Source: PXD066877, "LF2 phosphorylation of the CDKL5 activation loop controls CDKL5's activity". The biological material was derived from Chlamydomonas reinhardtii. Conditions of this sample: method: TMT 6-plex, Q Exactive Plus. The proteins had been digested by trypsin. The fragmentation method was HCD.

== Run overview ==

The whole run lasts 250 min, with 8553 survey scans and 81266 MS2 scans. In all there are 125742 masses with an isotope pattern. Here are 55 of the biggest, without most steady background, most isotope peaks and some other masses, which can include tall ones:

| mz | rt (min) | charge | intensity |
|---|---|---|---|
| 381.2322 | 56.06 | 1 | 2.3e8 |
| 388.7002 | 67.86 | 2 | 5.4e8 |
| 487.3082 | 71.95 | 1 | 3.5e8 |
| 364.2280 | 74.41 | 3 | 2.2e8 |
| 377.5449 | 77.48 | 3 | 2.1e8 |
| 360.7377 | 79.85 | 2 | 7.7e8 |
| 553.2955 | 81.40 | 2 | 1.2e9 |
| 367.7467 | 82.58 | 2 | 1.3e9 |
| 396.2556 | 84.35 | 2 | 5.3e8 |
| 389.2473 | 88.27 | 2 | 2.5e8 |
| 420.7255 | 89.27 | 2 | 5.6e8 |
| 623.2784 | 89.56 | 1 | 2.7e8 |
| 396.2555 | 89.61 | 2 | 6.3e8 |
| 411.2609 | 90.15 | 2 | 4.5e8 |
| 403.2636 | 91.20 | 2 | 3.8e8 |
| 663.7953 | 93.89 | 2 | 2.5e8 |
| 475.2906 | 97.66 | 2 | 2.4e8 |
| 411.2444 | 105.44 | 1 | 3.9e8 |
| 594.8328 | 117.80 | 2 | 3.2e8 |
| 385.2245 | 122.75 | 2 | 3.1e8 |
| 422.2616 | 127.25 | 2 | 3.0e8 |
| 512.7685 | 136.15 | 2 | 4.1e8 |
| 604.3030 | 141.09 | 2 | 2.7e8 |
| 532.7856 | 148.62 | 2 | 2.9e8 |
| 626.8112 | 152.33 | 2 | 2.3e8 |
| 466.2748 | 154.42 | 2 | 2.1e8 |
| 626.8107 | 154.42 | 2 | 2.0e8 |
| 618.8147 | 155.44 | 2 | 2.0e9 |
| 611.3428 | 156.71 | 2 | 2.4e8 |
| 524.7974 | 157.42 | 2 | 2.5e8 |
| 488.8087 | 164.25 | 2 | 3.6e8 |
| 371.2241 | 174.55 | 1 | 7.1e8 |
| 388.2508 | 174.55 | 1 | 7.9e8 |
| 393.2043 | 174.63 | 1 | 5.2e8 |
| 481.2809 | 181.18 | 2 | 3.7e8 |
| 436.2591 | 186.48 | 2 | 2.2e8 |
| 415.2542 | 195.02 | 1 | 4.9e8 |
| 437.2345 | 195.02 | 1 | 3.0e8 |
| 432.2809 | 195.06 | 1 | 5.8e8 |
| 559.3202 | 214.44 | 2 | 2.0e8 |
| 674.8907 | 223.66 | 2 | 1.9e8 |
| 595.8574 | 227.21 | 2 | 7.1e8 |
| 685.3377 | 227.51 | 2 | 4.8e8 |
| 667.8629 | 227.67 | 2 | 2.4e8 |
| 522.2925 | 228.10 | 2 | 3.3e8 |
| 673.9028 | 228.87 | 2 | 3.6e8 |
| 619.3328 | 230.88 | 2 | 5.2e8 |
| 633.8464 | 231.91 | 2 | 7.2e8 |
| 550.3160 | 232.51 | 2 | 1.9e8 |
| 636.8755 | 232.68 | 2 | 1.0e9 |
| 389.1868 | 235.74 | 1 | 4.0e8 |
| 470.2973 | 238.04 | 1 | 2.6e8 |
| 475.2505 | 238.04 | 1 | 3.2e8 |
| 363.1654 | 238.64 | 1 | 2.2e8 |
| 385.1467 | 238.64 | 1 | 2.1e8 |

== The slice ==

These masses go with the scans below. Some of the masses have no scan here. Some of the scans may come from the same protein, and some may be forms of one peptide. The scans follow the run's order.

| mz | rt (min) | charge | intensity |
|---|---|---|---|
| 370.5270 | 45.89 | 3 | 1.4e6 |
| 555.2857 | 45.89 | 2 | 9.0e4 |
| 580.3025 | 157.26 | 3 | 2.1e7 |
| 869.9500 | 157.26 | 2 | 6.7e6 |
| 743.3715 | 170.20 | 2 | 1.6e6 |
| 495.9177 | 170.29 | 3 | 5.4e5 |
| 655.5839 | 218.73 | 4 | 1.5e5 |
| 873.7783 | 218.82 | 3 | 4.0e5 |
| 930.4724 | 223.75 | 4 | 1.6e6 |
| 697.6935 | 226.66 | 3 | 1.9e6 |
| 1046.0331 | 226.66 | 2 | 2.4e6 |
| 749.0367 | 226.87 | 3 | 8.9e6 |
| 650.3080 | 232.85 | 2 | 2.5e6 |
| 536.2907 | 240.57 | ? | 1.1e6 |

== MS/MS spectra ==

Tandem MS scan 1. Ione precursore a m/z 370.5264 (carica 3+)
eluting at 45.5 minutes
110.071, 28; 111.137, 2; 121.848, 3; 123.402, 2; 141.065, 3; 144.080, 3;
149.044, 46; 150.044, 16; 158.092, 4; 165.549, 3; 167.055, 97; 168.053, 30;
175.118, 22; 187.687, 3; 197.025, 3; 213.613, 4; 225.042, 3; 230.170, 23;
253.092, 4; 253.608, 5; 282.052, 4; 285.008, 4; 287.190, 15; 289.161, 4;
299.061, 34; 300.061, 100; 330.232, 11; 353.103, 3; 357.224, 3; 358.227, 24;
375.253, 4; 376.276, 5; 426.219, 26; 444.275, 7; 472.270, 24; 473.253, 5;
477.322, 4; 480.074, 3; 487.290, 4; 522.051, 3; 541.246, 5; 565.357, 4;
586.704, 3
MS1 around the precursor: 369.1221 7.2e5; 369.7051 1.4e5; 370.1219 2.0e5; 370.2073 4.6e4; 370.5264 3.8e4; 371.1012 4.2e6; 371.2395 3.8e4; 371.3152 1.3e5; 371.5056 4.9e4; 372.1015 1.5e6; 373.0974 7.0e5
Best hit: [+229.1629]-GANPDHNR
P(correct): 99%
Source protein: EF-hand domain-containing protein (CHLRE_03g197500v5, A0A2K3DYQ5)
Peaks accounted for:
110.071, 28 imm. H; 111.137, 2 n/a; 121.848, 3 n/a; 123.402, 2 n/a; 141.065, 3 n/a; 144.080, 3 n/a;
149.044, 46 n/a; 150.044, 16 n/a; 158.092, 4 y1-NH3; 165.549, 3 n/a; 167.055, 97 n/a; 168.053, 30 n/a;
175.118, 22 y1; 187.687, 3 n/a; 197.025, 3 n/a; 213.613, 4 y3++; 225.042, 3 n/a; 230.170, 23 cleaved tag;
253.092, 4 n/a; 253.608, 5 n/a; 282.052, 4 n/a; 285.008, 4 n/a; 287.190, 15 b1; 289.161, 4 y2;
299.061, 34 n/a; 300.061, 100 n/a; 330.232, 11 a2; 353.103, 3 n/a; 357.224, 3 n/a; 358.227, 24 b2;
375.253, 4 n/a; 376.276, 5 n/a; 426.219, 26 y3; 444.275, 7 a3; 472.270, 24 b3; 473.253, 5 n/a;
477.322, 4 n/a; 480.074, 3 n/a; 487.290, 4 n/a; 522.051, 3 n/a; 541.246, 5 y4; 565.357, 4 n/a;
586.704, 3 n/a

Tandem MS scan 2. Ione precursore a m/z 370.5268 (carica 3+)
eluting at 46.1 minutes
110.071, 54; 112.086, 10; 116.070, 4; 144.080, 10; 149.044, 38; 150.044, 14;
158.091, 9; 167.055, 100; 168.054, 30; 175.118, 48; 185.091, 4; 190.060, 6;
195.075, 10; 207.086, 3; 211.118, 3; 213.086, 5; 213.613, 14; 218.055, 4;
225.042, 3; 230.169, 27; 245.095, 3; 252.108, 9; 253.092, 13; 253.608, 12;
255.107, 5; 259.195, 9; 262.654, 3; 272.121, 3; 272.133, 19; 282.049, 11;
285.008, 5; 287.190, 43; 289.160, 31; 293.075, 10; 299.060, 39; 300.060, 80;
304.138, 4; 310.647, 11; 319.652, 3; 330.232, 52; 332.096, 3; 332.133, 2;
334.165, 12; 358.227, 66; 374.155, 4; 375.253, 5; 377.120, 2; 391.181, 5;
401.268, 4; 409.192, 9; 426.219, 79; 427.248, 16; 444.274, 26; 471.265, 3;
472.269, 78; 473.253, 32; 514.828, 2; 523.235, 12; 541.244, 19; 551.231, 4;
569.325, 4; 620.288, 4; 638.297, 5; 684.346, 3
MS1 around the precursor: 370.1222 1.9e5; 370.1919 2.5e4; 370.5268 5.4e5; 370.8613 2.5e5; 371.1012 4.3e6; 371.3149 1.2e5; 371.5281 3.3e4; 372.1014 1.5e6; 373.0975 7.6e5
Same precursor as scan 1. Recurring here: that scan's b1, b2, b3, y1, y2, y3, y3++ and y4.
Best hit: [+229.1629]-GANPDHNR
P(correct): 99%
Source protein: EF-hand domain-containing protein (CHLRE_03g197500v5, A0A2K3DYQ5)
Peaks accounted for:
110.071, 54 imm. H; 112.086, 10 imm. R-NH3; 116.070, 4 n/a; 144.080, 10 n/a; 149.044, 38 n/a; 150.044, 14 n/a;
158.091, 9 y1-NH3; 167.055, 100 n/a; 168.054, 30 n/a; 175.118, 48 y1; 185.091, 4 int(PD-CO); 190.060, 6 n/a;
195.075, 10 n/a; 207.086, 3 n/a; 211.118, 3 n/a; 213.086, 5 int(PD); 213.613, 14 y3++; 218.055, 4 n/a;
225.042, 3 n/a; 230.169, 27 cleaved tag; 245.095, 3 n/a; 252.108, 9 int(HN); 253.092, 13 int(DH); 253.608, 12 n/a;
255.107, 5 n/a; 259.195, 9 a1; 262.654, 3 n/a; 272.121, 3 n/a; 272.133, 19 y2-NH3; 282.049, 11 n/a;
285.008, 5 n/a; 287.190, 43 b1; 289.160, 31 y2; 293.075, 10 n/a; 299.060, 39 n/a; 300.060, 80 n/a;
304.138, 4 n/a; 310.647, 11 y5-H2O++; 319.652, 3 y5++; 330.232, 52 a2; 332.096, 3 n/a; 332.133, 2 n/a;
334.165, 12 n/a; 358.227, 66 b2; 374.155, 4 n/a; 375.253, 5 n/a; 377.120, 2 n/a; 391.181, 5 n/a;
401.268, 4 n/a; 409.192, 9 y3-NH3; 426.219, 79 y3; 427.248, 16 n/a; 444.274, 26 a3; 471.265, 3 n/a;
472.269, 78 b3; 473.253, 32 n/a; 514.828, 2 n/a; 523.235, 12 y4-H2O; 541.244, 19 y4; 551.231, 4 n/a;
569.325, 4 b4; 620.288, 4 y5-H2O; 638.297, 5 y5; 684.346, 3 b5

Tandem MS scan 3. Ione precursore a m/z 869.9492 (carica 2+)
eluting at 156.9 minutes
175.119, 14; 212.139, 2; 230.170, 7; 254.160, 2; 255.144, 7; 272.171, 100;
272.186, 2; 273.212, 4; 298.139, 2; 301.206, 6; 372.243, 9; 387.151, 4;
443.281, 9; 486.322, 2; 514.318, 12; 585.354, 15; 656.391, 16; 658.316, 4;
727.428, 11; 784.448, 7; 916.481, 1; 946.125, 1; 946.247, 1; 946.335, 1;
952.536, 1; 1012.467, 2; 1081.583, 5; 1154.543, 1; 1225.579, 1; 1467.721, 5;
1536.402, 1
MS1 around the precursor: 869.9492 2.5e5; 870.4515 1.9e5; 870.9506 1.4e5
Best hit: [+229.1629]-AAAAAAAGPAEPSSDPR
P(correct): 99%
Source protein: Uncharacterized protein (CHLRE_09g389150v5, A0A2K3DDM6)
Peaks accounted for:
175.119, 14 y1; 212.139, 2 n/a; 230.170, 7 cleaved tag; 254.160, 2 y2-H2O; 255.144, 7 y2-NH3; 272.171, 100 y2;
272.186, 2 n/a; 273.212, 4 a1; 298.139, 2 int(PAE); 301.206, 6 b1; 372.243, 9 b2; 387.151, 4 int(PSSD);
443.281, 9 b3; 486.322, 2 a4; 514.318, 12 b4; 585.354, 15 b5; 656.391, 16 b6; 658.316, 4 y6;
727.428, 11 b7; 784.448, 7 b8; 916.481, 1 n/a; 946.125, 1 n/a; 946.247, 1 n/a; 946.335, 1 n/a;
952.536, 1 b10; 1012.467, 2 y10; 1081.583, 5 b11; 1154.543, 1 y12; 1225.579, 1 y13; 1467.721, 5 b15;
1536.402, 1 n/a

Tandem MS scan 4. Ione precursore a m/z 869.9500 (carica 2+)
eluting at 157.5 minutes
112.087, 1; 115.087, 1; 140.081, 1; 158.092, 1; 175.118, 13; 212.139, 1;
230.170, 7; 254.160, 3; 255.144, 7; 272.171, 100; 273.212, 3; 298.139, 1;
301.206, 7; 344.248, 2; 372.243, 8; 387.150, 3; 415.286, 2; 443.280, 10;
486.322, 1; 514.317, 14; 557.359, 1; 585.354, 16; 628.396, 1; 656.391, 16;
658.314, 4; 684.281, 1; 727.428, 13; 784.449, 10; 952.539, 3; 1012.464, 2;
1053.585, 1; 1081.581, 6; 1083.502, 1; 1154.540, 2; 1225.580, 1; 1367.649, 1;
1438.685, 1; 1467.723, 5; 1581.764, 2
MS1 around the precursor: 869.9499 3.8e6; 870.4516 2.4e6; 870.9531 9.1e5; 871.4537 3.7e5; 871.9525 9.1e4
The same precursor as scan 3. The peaks in common include that scan's b11, b15, y1, y2, y6, y10, y12 and y13.
Best hit: [+229.1629]-AAAAAAAGPAEPSSDPR
P(correct): 99%
Source protein: Uncharacterized protein (CHLRE_09g389150v5, A0A2K3DDM6)
Peaks accounted for:
112.087, 1 imm. R-NH3; 115.087, 1 n/a; 140.081, 1 n/a; 158.092, 1 y1-NH3; 175.118, 13 y1; 212.139, 1 n/a;
230.170, 7 cleaved tag; 254.160, 3 y2-H2O; 255.144, 7 y2-NH3; 272.171, 100 y2; 273.212, 3 a1; 298.139, 1 int(PAE);
301.206, 7 b1; 344.248, 2 a2; 372.243, 8 b2; 387.150, 3 int(PSSD); 415.286, 2 a3; 443.280, 10 b3;
486.322, 1 a4; 514.317, 14 b4; 557.359, 1 a5; 585.354, 16 b5; 628.396, 1 a6; 656.391, 16 b6;
658.314, 4 y6; 684.281, 1 n/a; 727.428, 13 b7; 784.449, 10 b8; 952.539, 3 b10; 1012.464, 2 y10;
1053.585, 1 a11; 1081.581, 6 b11; 1083.502, 1 y11; 1154.540, 2 y12; 1225.580, 1 y13; 1367.649, 1 y15;
1438.685, 1 y16; 1467.723, 5 b15; 1581.764, 2 n/a

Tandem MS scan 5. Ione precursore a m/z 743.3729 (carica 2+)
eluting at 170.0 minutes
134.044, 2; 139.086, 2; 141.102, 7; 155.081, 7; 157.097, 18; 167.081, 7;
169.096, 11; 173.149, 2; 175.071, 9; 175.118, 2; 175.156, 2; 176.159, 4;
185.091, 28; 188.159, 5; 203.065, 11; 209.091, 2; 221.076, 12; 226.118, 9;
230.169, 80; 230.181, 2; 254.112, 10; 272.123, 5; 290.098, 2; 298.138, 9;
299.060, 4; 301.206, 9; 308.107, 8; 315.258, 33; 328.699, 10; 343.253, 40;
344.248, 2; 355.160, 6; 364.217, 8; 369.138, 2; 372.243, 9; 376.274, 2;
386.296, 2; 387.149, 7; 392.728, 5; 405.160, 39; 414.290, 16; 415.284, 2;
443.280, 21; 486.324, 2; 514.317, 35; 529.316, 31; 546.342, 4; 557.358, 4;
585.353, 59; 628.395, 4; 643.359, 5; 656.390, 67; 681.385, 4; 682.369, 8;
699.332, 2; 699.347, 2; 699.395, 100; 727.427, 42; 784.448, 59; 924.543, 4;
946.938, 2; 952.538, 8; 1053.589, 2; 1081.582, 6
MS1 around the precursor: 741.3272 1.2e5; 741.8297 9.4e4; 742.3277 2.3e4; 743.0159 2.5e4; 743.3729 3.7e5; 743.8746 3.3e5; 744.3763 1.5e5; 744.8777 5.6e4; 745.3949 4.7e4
Compared with scan 3, this peptide measures about 253.15 Da lighter. Shared peaks include scan 3's b3, b4, b5, b6, b7, b8, b10 and b11. Shifted by that mass: that scan's y6 to 405.160 (y4 here).
Best hit: [+229.1629]-AAAAAAAGPAEPSSD
P(correct): 99%
Source protein: Uncharacterized protein (CHLRE_09g389150v5, A0A2K3DDM6)
Peaks accounted for:
134.044, 2 y1; 139.086, 2 n/a; 141.102, 7 int(PA-CO); 155.081, 7 int(GP); 157.097, 18 int(PS-CO); 167.081, 7 int(PS-H2O);
169.096, 11 int(PA); 173.149, 2 n/a; 175.071, 9 int(SS); 175.118, 2 n/a; 175.156, 2 n/a; 176.159, 4 n/a;
185.091, 28 int(PS); 188.159, 5 n/a; 203.065, 11 y2-H2O; 209.091, 2 n/a; 221.076, 12 y2; 226.118, 9 int(AGP);
230.169, 80 cleaved tag; 230.181, 2 n/a; 254.112, 10 int(PSS-H2O); 272.123, 5 int(PSS); 290.098, 2 y3-H2O; 298.138, 9 int(PAE);
299.060, 4 n/a; 301.206, 9 b1; 308.107, 8 y3; 315.258, 33 n/a; 328.699, 10 n/a; 343.253, 40 n/a;
344.248, 2 a2; 355.160, 6 int(GPAE); 364.217, 8 n/a; 369.138, 2 n/a; 372.243, 9 b2; 376.274, 2 n/a;
386.296, 2 n/a; 387.149, 7 y4-H2O; 392.728, 5 n/a; 405.160, 39 y4; 414.290, 16 n/a; 415.284, 2 a3;
443.280, 21 b3; 486.324, 2 a4; 514.317, 35 b4; 529.316, 31 n/a; 546.342, 4 n/a; 557.358, 4 a5;
585.353, 59 b5; 628.395, 4 a6; 643.359, 5 n/a; 656.390, 67 b6; 681.385, 4 n/a; 682.369, 8 n/a;
699.332, 2 n/a; 699.347, 2 n/a; 699.395, 100 n/a; 727.427, 42 b7; 784.448, 59 b8; 924.543, 4 a10;
946.938, 2 n/a; 952.538, 8 b10; 1053.589, 2 a11; 1081.582, 6 b11

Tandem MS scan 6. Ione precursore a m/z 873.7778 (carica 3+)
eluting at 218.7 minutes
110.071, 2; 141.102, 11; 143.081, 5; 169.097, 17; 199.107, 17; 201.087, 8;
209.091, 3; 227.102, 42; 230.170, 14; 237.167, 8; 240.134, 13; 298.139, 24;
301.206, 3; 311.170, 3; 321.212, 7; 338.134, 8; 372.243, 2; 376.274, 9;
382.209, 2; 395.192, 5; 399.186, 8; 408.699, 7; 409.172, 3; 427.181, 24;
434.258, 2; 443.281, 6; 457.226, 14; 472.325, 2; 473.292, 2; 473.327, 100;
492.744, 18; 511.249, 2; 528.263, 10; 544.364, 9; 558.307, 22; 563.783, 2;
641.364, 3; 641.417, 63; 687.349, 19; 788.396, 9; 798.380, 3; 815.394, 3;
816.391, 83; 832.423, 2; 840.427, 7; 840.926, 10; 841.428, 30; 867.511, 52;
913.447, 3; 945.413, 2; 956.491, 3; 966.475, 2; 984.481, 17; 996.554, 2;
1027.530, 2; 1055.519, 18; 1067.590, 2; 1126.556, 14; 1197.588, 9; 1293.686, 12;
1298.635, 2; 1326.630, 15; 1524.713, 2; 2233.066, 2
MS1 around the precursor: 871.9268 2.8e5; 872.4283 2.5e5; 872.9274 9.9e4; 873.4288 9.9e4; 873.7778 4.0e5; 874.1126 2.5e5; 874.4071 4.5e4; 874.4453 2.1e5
Best hit: [+229.1629]-AAADEEPAAAAEPEAEPEPAPK[+229.1629]
P(correct): 99%
Source protein: Uncharacterized protein (CHLRE_09g389150v5, A0A2K3DDM6)
Peaks accounted for:
110.071, 2 n/a; 141.102, 11 int(PA-CO); 143.081, 5 int(AA); 169.097, 17 int(PA); 199.107, 17 int(EP-CO); 201.087, 8 int(AE);
209.091, 3 int(EP-H2O); 227.102, 42 int(EP); 230.170, 14 cleaved tag; 237.167, 8 y2++; 240.134, 13 int(PAA); 298.139, 24 int(EPA);
301.206, 3 b1; 311.170, 3 int(PAAA); 321.212, 7 y4++; 338.134, 8 n/a; 372.243, 2 b2; 376.274, 9 y1;
382.209, 2 int(PAAAA); 395.192, 5 int(PEPA); 399.186, 8 n/a; 408.699, 7 n/a; 409.172, 3 n/a; 427.181, 24 int(EEPA);
434.258, 2 y6++; 443.281, 6 b3; 457.226, 14 n/a; 472.325, 2 n/a; 473.292, 2 n/a; 473.327, 100 y2;
492.744, 18 n/a; 511.249, 2 int(PAAAAE); 528.263, 10 n/a; 544.364, 9 y3; 558.307, 22 b4; 563.783, 2 n/a;
641.364, 3 n/a; 641.417, 63 y4; 687.349, 19 b5; 788.396, 9 a6; 798.380, 3 b6-H2O; 815.394, 3 n/a;
816.391, 83 b6; 832.423, 2 n/a; 840.427, 7 n/a; 840.926, 10 n/a; 841.428, 30 n/a; 867.511, 52 y6;
913.447, 3 b7; 945.413, 2 n/a; 956.491, 3 a8; 966.475, 2 b8-H2O; 984.481, 17 b8; 996.554, 2 y7;
1027.530, 2 a9; 1055.519, 18 b9; 1067.590, 2 y8; 1126.556, 14 b10; 1197.588, 9 b11; 1293.686, 12 y10;
1298.635, 2 a12; 1326.630, 15 b12; 1524.713, 2 n/a; 2233.066, 2 n/a

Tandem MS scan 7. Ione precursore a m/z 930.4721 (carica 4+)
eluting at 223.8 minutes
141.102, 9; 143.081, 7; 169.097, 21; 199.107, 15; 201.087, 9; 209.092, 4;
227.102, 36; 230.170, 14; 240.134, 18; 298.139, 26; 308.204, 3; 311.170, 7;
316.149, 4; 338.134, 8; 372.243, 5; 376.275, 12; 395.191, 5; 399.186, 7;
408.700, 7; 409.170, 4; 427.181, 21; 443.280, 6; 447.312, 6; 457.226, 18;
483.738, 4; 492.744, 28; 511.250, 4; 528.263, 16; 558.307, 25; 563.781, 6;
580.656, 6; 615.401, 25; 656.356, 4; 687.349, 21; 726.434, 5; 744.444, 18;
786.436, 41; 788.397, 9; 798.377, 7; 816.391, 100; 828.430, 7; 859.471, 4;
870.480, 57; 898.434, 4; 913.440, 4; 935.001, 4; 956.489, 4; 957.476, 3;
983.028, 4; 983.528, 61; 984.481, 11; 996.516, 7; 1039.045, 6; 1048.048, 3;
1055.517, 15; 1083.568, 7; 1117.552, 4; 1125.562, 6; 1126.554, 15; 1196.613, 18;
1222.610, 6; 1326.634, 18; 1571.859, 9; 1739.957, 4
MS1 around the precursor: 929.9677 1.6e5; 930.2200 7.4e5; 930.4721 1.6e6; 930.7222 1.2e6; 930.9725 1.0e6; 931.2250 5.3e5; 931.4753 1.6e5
Best hit: [+229.1629]-AAADEEPAAAAEPEAEPEPAPK[+229.1629]EEDEPAAK[+229.1629] picked at isotope +1
P(correct): 99%
Source protein: Uncharacterized protein (CHLRE_09g389150v5, A0A2K3DDM6)
Peaks accounted for:
141.102, 9 int(PA-CO); 143.081, 7 int(AA); 169.097, 21 int(PA); 199.107, 15 int(EP-CO); 201.087, 9 int(AE); 209.092, 4 int(EP-H2O);
227.102, 36 int(EP); 230.170, 14 cleaved tag; 240.134, 18 int(PAA); 298.139, 26 int(EPA); 308.204, 3 y4++; 311.170, 7 int(PAAA);
316.149, 4 n/a; 338.134, 8 n/a; 372.243, 5 b2; 376.275, 12 y1; 395.191, 5 int(PEPA); 399.186, 7 n/a;
408.700, 7 n/a; 409.170, 4 n/a; 427.181, 21 int(EEPA); 443.280, 6 b3; 447.312, 6 y2; 457.226, 18 n/a;
483.738, 4 n/a; 492.744, 28 n/a; 511.250, 4 int(PAAAAE); 528.263, 16 n/a; 558.307, 25 b4; 563.781, 6 n/a;
580.656, 6 y12+++; 615.401, 25 y4; 656.356, 4 n/a; 687.349, 21 b5; 726.434, 5 y5-H2O; 744.444, 18 y5;
786.436, 41 y10++; 788.397, 9 a6; 798.377, 7 b6-H2O; 816.391, 100 b6; 828.430, 7 int(PK[+229.1629]EED); 859.471, 4 y6;
870.480, 57 y12++; 898.434, 4 n/a; 913.440, 4 b7; 935.001, 4 y13++; 956.489, 4 a8; 957.476, 3 int(PK[+229.1629]EEDE);
983.028, 4 n/a; 983.528, 61 y14++; 984.481, 11 b8; 996.516, 7 n/a; 1039.045, 6 y15-H2O++; 1048.048, 3 y15++;
1055.517, 15 b9; 1083.568, 7 y16++; 1117.552, 4 y8; 1125.562, 6 n/a; 1126.554, 15 b10; 1196.613, 18 y18++;
1222.610, 6 n/a; 1326.634, 18 b12; 1571.859, 9 y10; 1739.957, 4 y12

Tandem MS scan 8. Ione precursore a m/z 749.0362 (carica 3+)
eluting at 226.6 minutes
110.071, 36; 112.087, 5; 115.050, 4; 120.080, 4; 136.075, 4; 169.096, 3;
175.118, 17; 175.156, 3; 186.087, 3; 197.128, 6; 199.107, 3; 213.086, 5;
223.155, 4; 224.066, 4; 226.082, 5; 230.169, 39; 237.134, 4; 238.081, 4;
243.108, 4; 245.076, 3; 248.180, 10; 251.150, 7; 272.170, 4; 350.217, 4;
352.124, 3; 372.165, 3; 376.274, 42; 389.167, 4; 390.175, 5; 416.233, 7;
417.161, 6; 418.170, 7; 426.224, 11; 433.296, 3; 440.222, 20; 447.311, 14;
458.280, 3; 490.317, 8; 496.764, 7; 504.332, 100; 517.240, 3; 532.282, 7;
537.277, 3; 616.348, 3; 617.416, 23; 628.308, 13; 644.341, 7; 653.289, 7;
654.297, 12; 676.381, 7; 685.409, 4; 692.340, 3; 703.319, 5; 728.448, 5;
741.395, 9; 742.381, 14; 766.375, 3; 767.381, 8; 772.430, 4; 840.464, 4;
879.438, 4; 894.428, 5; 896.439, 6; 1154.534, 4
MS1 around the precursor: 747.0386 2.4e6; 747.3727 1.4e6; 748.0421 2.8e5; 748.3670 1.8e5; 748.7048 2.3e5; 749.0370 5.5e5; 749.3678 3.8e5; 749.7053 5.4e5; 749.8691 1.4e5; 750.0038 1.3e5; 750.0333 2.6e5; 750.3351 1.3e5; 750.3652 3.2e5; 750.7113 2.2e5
Best hit: [+229.1629]-ADPDLVPDEEEEGEGGK[+229.1629] picked at isotope +1
P(correct): 99%
Source protein: Uncharacterized protein (CHLRE_09g389150v5, A0A2K3DDM6)
Peaks accounted for:
110.071, 36 n/a; 112.087, 5 n/a; 115.050, 4 n/a; 120.080, 4 n/a; 136.075, 4 n/a; 169.096, 3 n/a;
175.118, 17 n/a; 175.156, 3 n/a; 186.087, 3 n/a; 197.128, 6 n/a; 199.107, 3 n/a; 213.086, 5 n/a;
223.155, 4 n/a; 224.066, 4 n/a; 226.082, 5 n/a; 230.169, 39 cleaved tag; 237.134, 4 n/a; 238.081, 4 n/a;
243.108, 4 n/a; 245.076, 3 n/a; 248.180, 10 n/a; 251.150, 7 n/a; 272.170, 4 n/a; 350.217, 4 n/a;
352.124, 3 n/a; 372.165, 3 n/a; 376.274, 42 y1; 389.167, 4 n/a; 390.175, 5 n/a; 416.233, 7 b2;
417.161, 6 n/a; 418.170, 7 n/a; 426.224, 11 n/a; 433.296, 3 y2; 440.222, 20 n/a; 447.311, 14 n/a;
458.280, 3 n/a; 490.317, 8 y3; 496.764, 7 n/a; 504.332, 100 n/a; 517.240, 3 n/a; 532.282, 7 n/a;
537.277, 3 n/a; 616.348, 3 n/a; 617.416, 23 n/a; 628.308, 13 b4; 644.341, 7 n/a; 653.289, 7 n/a;
654.297, 12 y10++; 676.381, 7 y5; 685.409, 4 n/a; 692.340, 3 n/a; 703.319, 5 n/a; 728.448, 5 n/a;
741.395, 9 b5; 742.381, 14 n/a; 766.375, 3 n/a; 767.381, 8 n/a; 772.430, 4 n/a; 840.464, 4 b6;
879.438, 4 n/a; 894.428, 5 n/a; 896.439, 6 n/a; 1154.534, 4 n/a

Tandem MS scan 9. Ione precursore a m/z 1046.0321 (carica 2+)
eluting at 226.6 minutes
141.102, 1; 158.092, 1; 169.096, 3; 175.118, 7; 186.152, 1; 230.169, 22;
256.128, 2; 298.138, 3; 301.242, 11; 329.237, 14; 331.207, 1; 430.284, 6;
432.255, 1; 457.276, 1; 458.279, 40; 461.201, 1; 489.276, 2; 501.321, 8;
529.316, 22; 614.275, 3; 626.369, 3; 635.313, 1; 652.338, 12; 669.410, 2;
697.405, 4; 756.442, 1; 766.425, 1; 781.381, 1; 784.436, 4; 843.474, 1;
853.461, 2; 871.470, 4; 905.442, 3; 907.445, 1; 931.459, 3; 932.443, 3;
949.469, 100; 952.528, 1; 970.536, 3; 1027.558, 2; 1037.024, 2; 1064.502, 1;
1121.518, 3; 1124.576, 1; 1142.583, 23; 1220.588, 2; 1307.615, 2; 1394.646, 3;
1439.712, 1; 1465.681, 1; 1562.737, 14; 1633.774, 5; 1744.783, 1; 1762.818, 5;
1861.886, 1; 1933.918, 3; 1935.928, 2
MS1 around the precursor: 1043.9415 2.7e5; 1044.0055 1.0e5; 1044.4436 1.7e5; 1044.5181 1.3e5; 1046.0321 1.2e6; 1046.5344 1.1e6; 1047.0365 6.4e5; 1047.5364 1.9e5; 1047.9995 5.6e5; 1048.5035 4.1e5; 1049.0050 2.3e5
Best hit: [+229.1629]-VEAPASSVGDPAEYGTGVR
P(correct): 99%
Source protein: Uncharacterized protein (CHLRE_09g389150v5, A0A2K3DDM6)
Peaks accounted for:
141.102, 1 int(AP-CO); 158.092, 1 y1-NH3; 169.096, 3 int(AP); 175.118, 7 y1; 186.152, 1 n/a; 230.169, 22 cleaved tag;
256.128, 2 int(PAS); 298.138, 3 int(EAP); 301.242, 11 a1; 329.237, 14 b1; 331.207, 1 y3; 430.284, 6 a2;
432.255, 1 y4; 457.276, 1 n/a; 458.279, 40 b2; 461.201, 1 int(PAEY); 489.276, 2 y5; 501.321, 8 a3;
529.316, 22 b3; 614.275, 3 n/a; 626.369, 3 b4; 635.313, 1 y6-NH3; 652.338, 12 y6; 669.410, 2 a5;
697.405, 4 b5; 756.442, 1 a6; 766.425, 1 b6-H2O; 781.381, 1 y7; 784.436, 4 b6; 843.474, 1 a7;
853.461, 2 b7-H2O; 871.470, 4 b7; 905.442, 3 n/a; 907.445, 1 n/a; 931.459, 3 y9-H2O; 932.443, 3 y9-NH3;
949.469, 100 y9; 952.528, 1 b8-H2O; 970.536, 3 b8; 1027.558, 2 b9; 1037.024, 2 prec-H2O++; 1064.502, 1 y10;
1121.518, 3 y11; 1124.576, 1 b10-H2O; 1142.583, 23 b10; 1220.588, 2 y12; 1307.615, 2 y13; 1394.646, 3 y14;
1439.712, 1 b13; 1465.681, 1 y15; 1562.737, 14 y16; 1633.774, 5 y17; 1744.783, 1 n/a; 1762.818, 5 y18;
1861.886, 1 n/a; 1933.918, 3 n/a; 1935.928, 2 n/a

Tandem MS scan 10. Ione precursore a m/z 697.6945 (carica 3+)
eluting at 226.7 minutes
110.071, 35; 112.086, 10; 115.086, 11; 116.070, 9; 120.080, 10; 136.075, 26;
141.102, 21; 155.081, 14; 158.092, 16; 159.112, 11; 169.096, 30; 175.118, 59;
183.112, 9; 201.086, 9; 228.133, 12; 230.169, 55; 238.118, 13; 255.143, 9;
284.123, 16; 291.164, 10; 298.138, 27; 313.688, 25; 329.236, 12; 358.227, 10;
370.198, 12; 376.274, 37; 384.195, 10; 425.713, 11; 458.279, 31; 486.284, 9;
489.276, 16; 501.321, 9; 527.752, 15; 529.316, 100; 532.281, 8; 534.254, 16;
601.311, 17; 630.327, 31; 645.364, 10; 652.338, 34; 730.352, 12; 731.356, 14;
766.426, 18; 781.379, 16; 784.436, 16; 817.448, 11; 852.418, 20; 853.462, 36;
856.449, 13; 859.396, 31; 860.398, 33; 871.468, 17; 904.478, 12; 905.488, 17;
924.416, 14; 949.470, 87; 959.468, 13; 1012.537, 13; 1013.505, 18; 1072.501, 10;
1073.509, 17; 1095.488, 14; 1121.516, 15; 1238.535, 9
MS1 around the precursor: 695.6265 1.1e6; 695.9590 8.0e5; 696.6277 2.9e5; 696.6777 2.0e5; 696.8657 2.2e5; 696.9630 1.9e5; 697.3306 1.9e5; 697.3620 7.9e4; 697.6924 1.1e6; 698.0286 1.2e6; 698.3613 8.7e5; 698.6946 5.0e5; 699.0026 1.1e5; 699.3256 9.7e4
Same neutral mass as scan 9, in a different charge state and at about the same time. Recurring here: that scan's b6, b7, y1, y5, y6, y7, y9 and y11.
Best hit: [+229.1629]-VEAPASSVGDPAEYGTGVR
P(correct): 90%
Source protein: Uncharacterized protein (CHLRE_09g389150v5, A0A2K3DDM6)
Peaks accounted for:
110.071, 35 n/a; 112.086, 10 imm. R-NH3; 115.086, 11 n/a; 116.070, 9 n/a; 120.080, 10 n/a; 136.075, 26 imm. Y;
141.102, 21 int(AP-CO); 155.081, 14 n/a; 158.092, 16 y1-NH3; 159.112, 11 n/a; 169.096, 30 int(AP); 175.118, 59 y1;
183.112, 9 n/a; 201.086, 9 int(EA); 228.133, 12 n/a; 230.169, 55 cleaved tag; 238.118, 13 n/a; 255.143, 9 n/a;
284.123, 16 int(DPA); 291.164, 10 n/a; 298.138, 27 int(EAP); 313.688, 25 n/a; 329.236, 12 b1; 358.227, 10 n/a;
370.198, 12 n/a; 376.274, 37 n/a; 384.195, 10 n/a; 425.713, 11 n/a; 458.279, 31 b2; 486.284, 9 n/a;
489.276, 16 y5; 501.321, 9 a3; 527.752, 15 n/a; 529.316, 100 b3; 532.281, 8 n/a; 534.254, 16 n/a;
601.311, 17 n/a; 630.327, 31 n/a; 645.364, 10 n/a; 652.338, 34 y6; 730.352, 12 n/a; 731.356, 14 n/a;
766.426, 18 b6-H2O; 781.379, 16 y7; 784.436, 16 b6; 817.448, 11 n/a; 852.418, 20 y8; 853.462, 36 b7-H2O;
856.449, 13 n/a; 859.396, 31 n/a; 860.398, 33 n/a; 871.468, 17 b7; 904.478, 12 n/a; 905.488, 17 n/a;
924.416, 14 n/a; 949.470, 87 y9; 959.468, 13 n/a; 1012.537, 13 n/a; 1013.505, 18 n/a; 1072.501, 10 n/a;
1073.509, 17 n/a; 1095.488, 14 n/a; 1121.516, 15 y11; 1238.535, 9 n/a

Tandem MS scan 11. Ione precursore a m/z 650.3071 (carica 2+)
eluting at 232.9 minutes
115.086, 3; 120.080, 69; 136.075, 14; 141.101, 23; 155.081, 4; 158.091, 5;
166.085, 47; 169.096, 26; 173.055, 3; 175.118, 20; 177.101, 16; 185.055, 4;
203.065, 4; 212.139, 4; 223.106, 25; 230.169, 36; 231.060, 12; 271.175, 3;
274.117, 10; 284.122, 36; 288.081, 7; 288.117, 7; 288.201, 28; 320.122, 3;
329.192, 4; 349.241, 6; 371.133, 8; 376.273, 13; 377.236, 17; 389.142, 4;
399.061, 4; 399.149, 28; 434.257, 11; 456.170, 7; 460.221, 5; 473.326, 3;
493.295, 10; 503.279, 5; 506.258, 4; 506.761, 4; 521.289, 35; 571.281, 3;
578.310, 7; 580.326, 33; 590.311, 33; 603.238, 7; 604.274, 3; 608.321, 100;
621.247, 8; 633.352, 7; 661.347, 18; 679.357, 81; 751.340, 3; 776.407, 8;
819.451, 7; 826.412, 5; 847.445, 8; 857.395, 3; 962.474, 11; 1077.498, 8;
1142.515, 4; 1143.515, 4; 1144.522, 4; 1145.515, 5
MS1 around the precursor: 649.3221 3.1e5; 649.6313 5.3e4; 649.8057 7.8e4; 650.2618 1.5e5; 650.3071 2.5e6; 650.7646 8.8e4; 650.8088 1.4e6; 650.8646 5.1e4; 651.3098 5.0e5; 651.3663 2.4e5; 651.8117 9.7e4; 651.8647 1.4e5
Best hit: [+229.1629]-FGSSAPADDGF
P(correct): 99%
Source protein: Uncharacterized protein (CHLRE_09g389150v5, A0A2K3DDM6)
Peaks accounted for:
115.086, 3 n/a; 120.080, 69 imm. F; 136.075, 14 n/a; 141.101, 23 int(AP-CO); 155.081, 4 n/a; 158.091, 5 n/a;
166.085, 47 y1; 169.096, 26 int(AP); 173.055, 3 int(DG); 175.118, 20 n/a; 177.101, 16 n/a; 185.055, 4 n/a;
203.065, 4 int(DD-CO); 212.139, 4 n/a; 223.106, 25 y2; 230.169, 36 cleaved tag; 231.060, 12 int(DD); 271.175, 3 n/a;
274.117, 10 n/a; 284.122, 36 int(PAD); 288.081, 7 int(DDG); 288.117, 7 n/a; 288.201, 28 n/a; 320.122, 3 y3-H2O;
329.192, 4 n/a; 349.241, 6 a1; 371.133, 8 n/a; 376.273, 13 n/a; 377.236, 17 b1; 389.142, 4 n/a;
399.061, 4 n/a; 399.149, 28 int(PADD); 434.257, 11 b2; 456.170, 7 int(PADDG); 460.221, 5 n/a; 473.326, 3 n/a;
493.295, 10 a3; 503.279, 5 b3-H2O; 506.258, 4 n/a; 506.761, 4 n/a; 521.289, 35 b3; 571.281, 3 n/a;
578.310, 7 n/a; 580.326, 33 a4; 590.311, 33 b4-H2O; 603.238, 7 y6-H2O; 604.274, 3 n/a; 608.321, 100 b4;
621.247, 8 y6; 633.352, 7 n/a; 661.347, 18 b5-H2O; 679.357, 81 b5; 751.340, 3 n/a; 776.407, 8 b6;
819.451, 7 a7; 826.412, 5 n/a; 847.445, 8 b7; 857.395, 3 n/a; 962.474, 11 b8; 1077.498, 8 b9;
1142.515, 4 n/a; 1143.515, 4 n/a; 1144.522, 4 n/a; 1145.515, 5 n/a

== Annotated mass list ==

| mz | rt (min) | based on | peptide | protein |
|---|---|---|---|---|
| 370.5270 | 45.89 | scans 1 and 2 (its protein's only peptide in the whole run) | [+229.1629]-GANPDHNR | EF-hand domain-containing protein (A0A2K3DYQ5) (rests on one peptide) |
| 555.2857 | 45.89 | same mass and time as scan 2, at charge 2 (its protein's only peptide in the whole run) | [+229.1629]-GANPDHNR | EF-hand domain-containing protein (A0A2K3DYQ5) (rests on one peptide) |
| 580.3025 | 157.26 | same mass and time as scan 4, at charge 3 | [+229.1629]-AAAAAAAGPAEPSSDPR | Uncharacterized protein (A0A2K3DDM6) |
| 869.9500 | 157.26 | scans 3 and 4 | [+229.1629]-AAAAAAAGPAEPSSDPR | Uncharacterized protein (A0A2K3DDM6) |
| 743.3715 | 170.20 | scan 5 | [+229.1629]-AAAAAAAGPAEPSSD | Uncharacterized protein (A0A2K3DDM6) |
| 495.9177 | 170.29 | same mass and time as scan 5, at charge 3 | [+229.1629]-AAAAAAAGPAEPSSD | Uncharacterized protein (A0A2K3DDM6) |
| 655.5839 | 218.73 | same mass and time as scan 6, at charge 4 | [+229.1629]-AAADEEPAAAAEPEAEPEPAPK[+229.1629] | Uncharacterized protein (A0A2K3DDM6) |
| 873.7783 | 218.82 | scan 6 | [+229.1629]-AAADEEPAAAAEPEAEPEPAPK[+229.1629] | Uncharacterized protein (A0A2K3DDM6) |
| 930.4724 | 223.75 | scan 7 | [+229.1629]-AAADEEPAAAAEPEAEPEPAPK[+229.1629]EEDEPAAK[+229.1629] picked at isotope +1 | Uncharacterized protein (A0A2K3DDM6) |
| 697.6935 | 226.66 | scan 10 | [+229.1629]-VEAPASSVGDPAEYGTGVR | Uncharacterized protein (A0A2K3DDM6) |
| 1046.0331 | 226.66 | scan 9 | [+229.1629]-VEAPASSVGDPAEYGTGVR | Uncharacterized protein (A0A2K3DDM6) |
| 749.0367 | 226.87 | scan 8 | [+229.1629]-ADPDLVPDEEEEGEGGK[+229.1629] picked at isotope +1 | Uncharacterized protein (A0A2K3DDM6) |
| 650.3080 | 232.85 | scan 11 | [+229.1629]-FGSSAPADDGF | Uncharacterized protein (A0A2K3DDM6) |
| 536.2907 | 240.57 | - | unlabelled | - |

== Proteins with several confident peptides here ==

- Scans 3, 4, 5, 6, 7, 8, 9, 10 and 11: 7 peptides of Uncharacterized protein (CHLRE_09g389150v5, A0A2K3DDM6). These scans cover residues 432-448, 530-546, 666-684, 1046-1075 and 1277-1287 of its 1287 residues.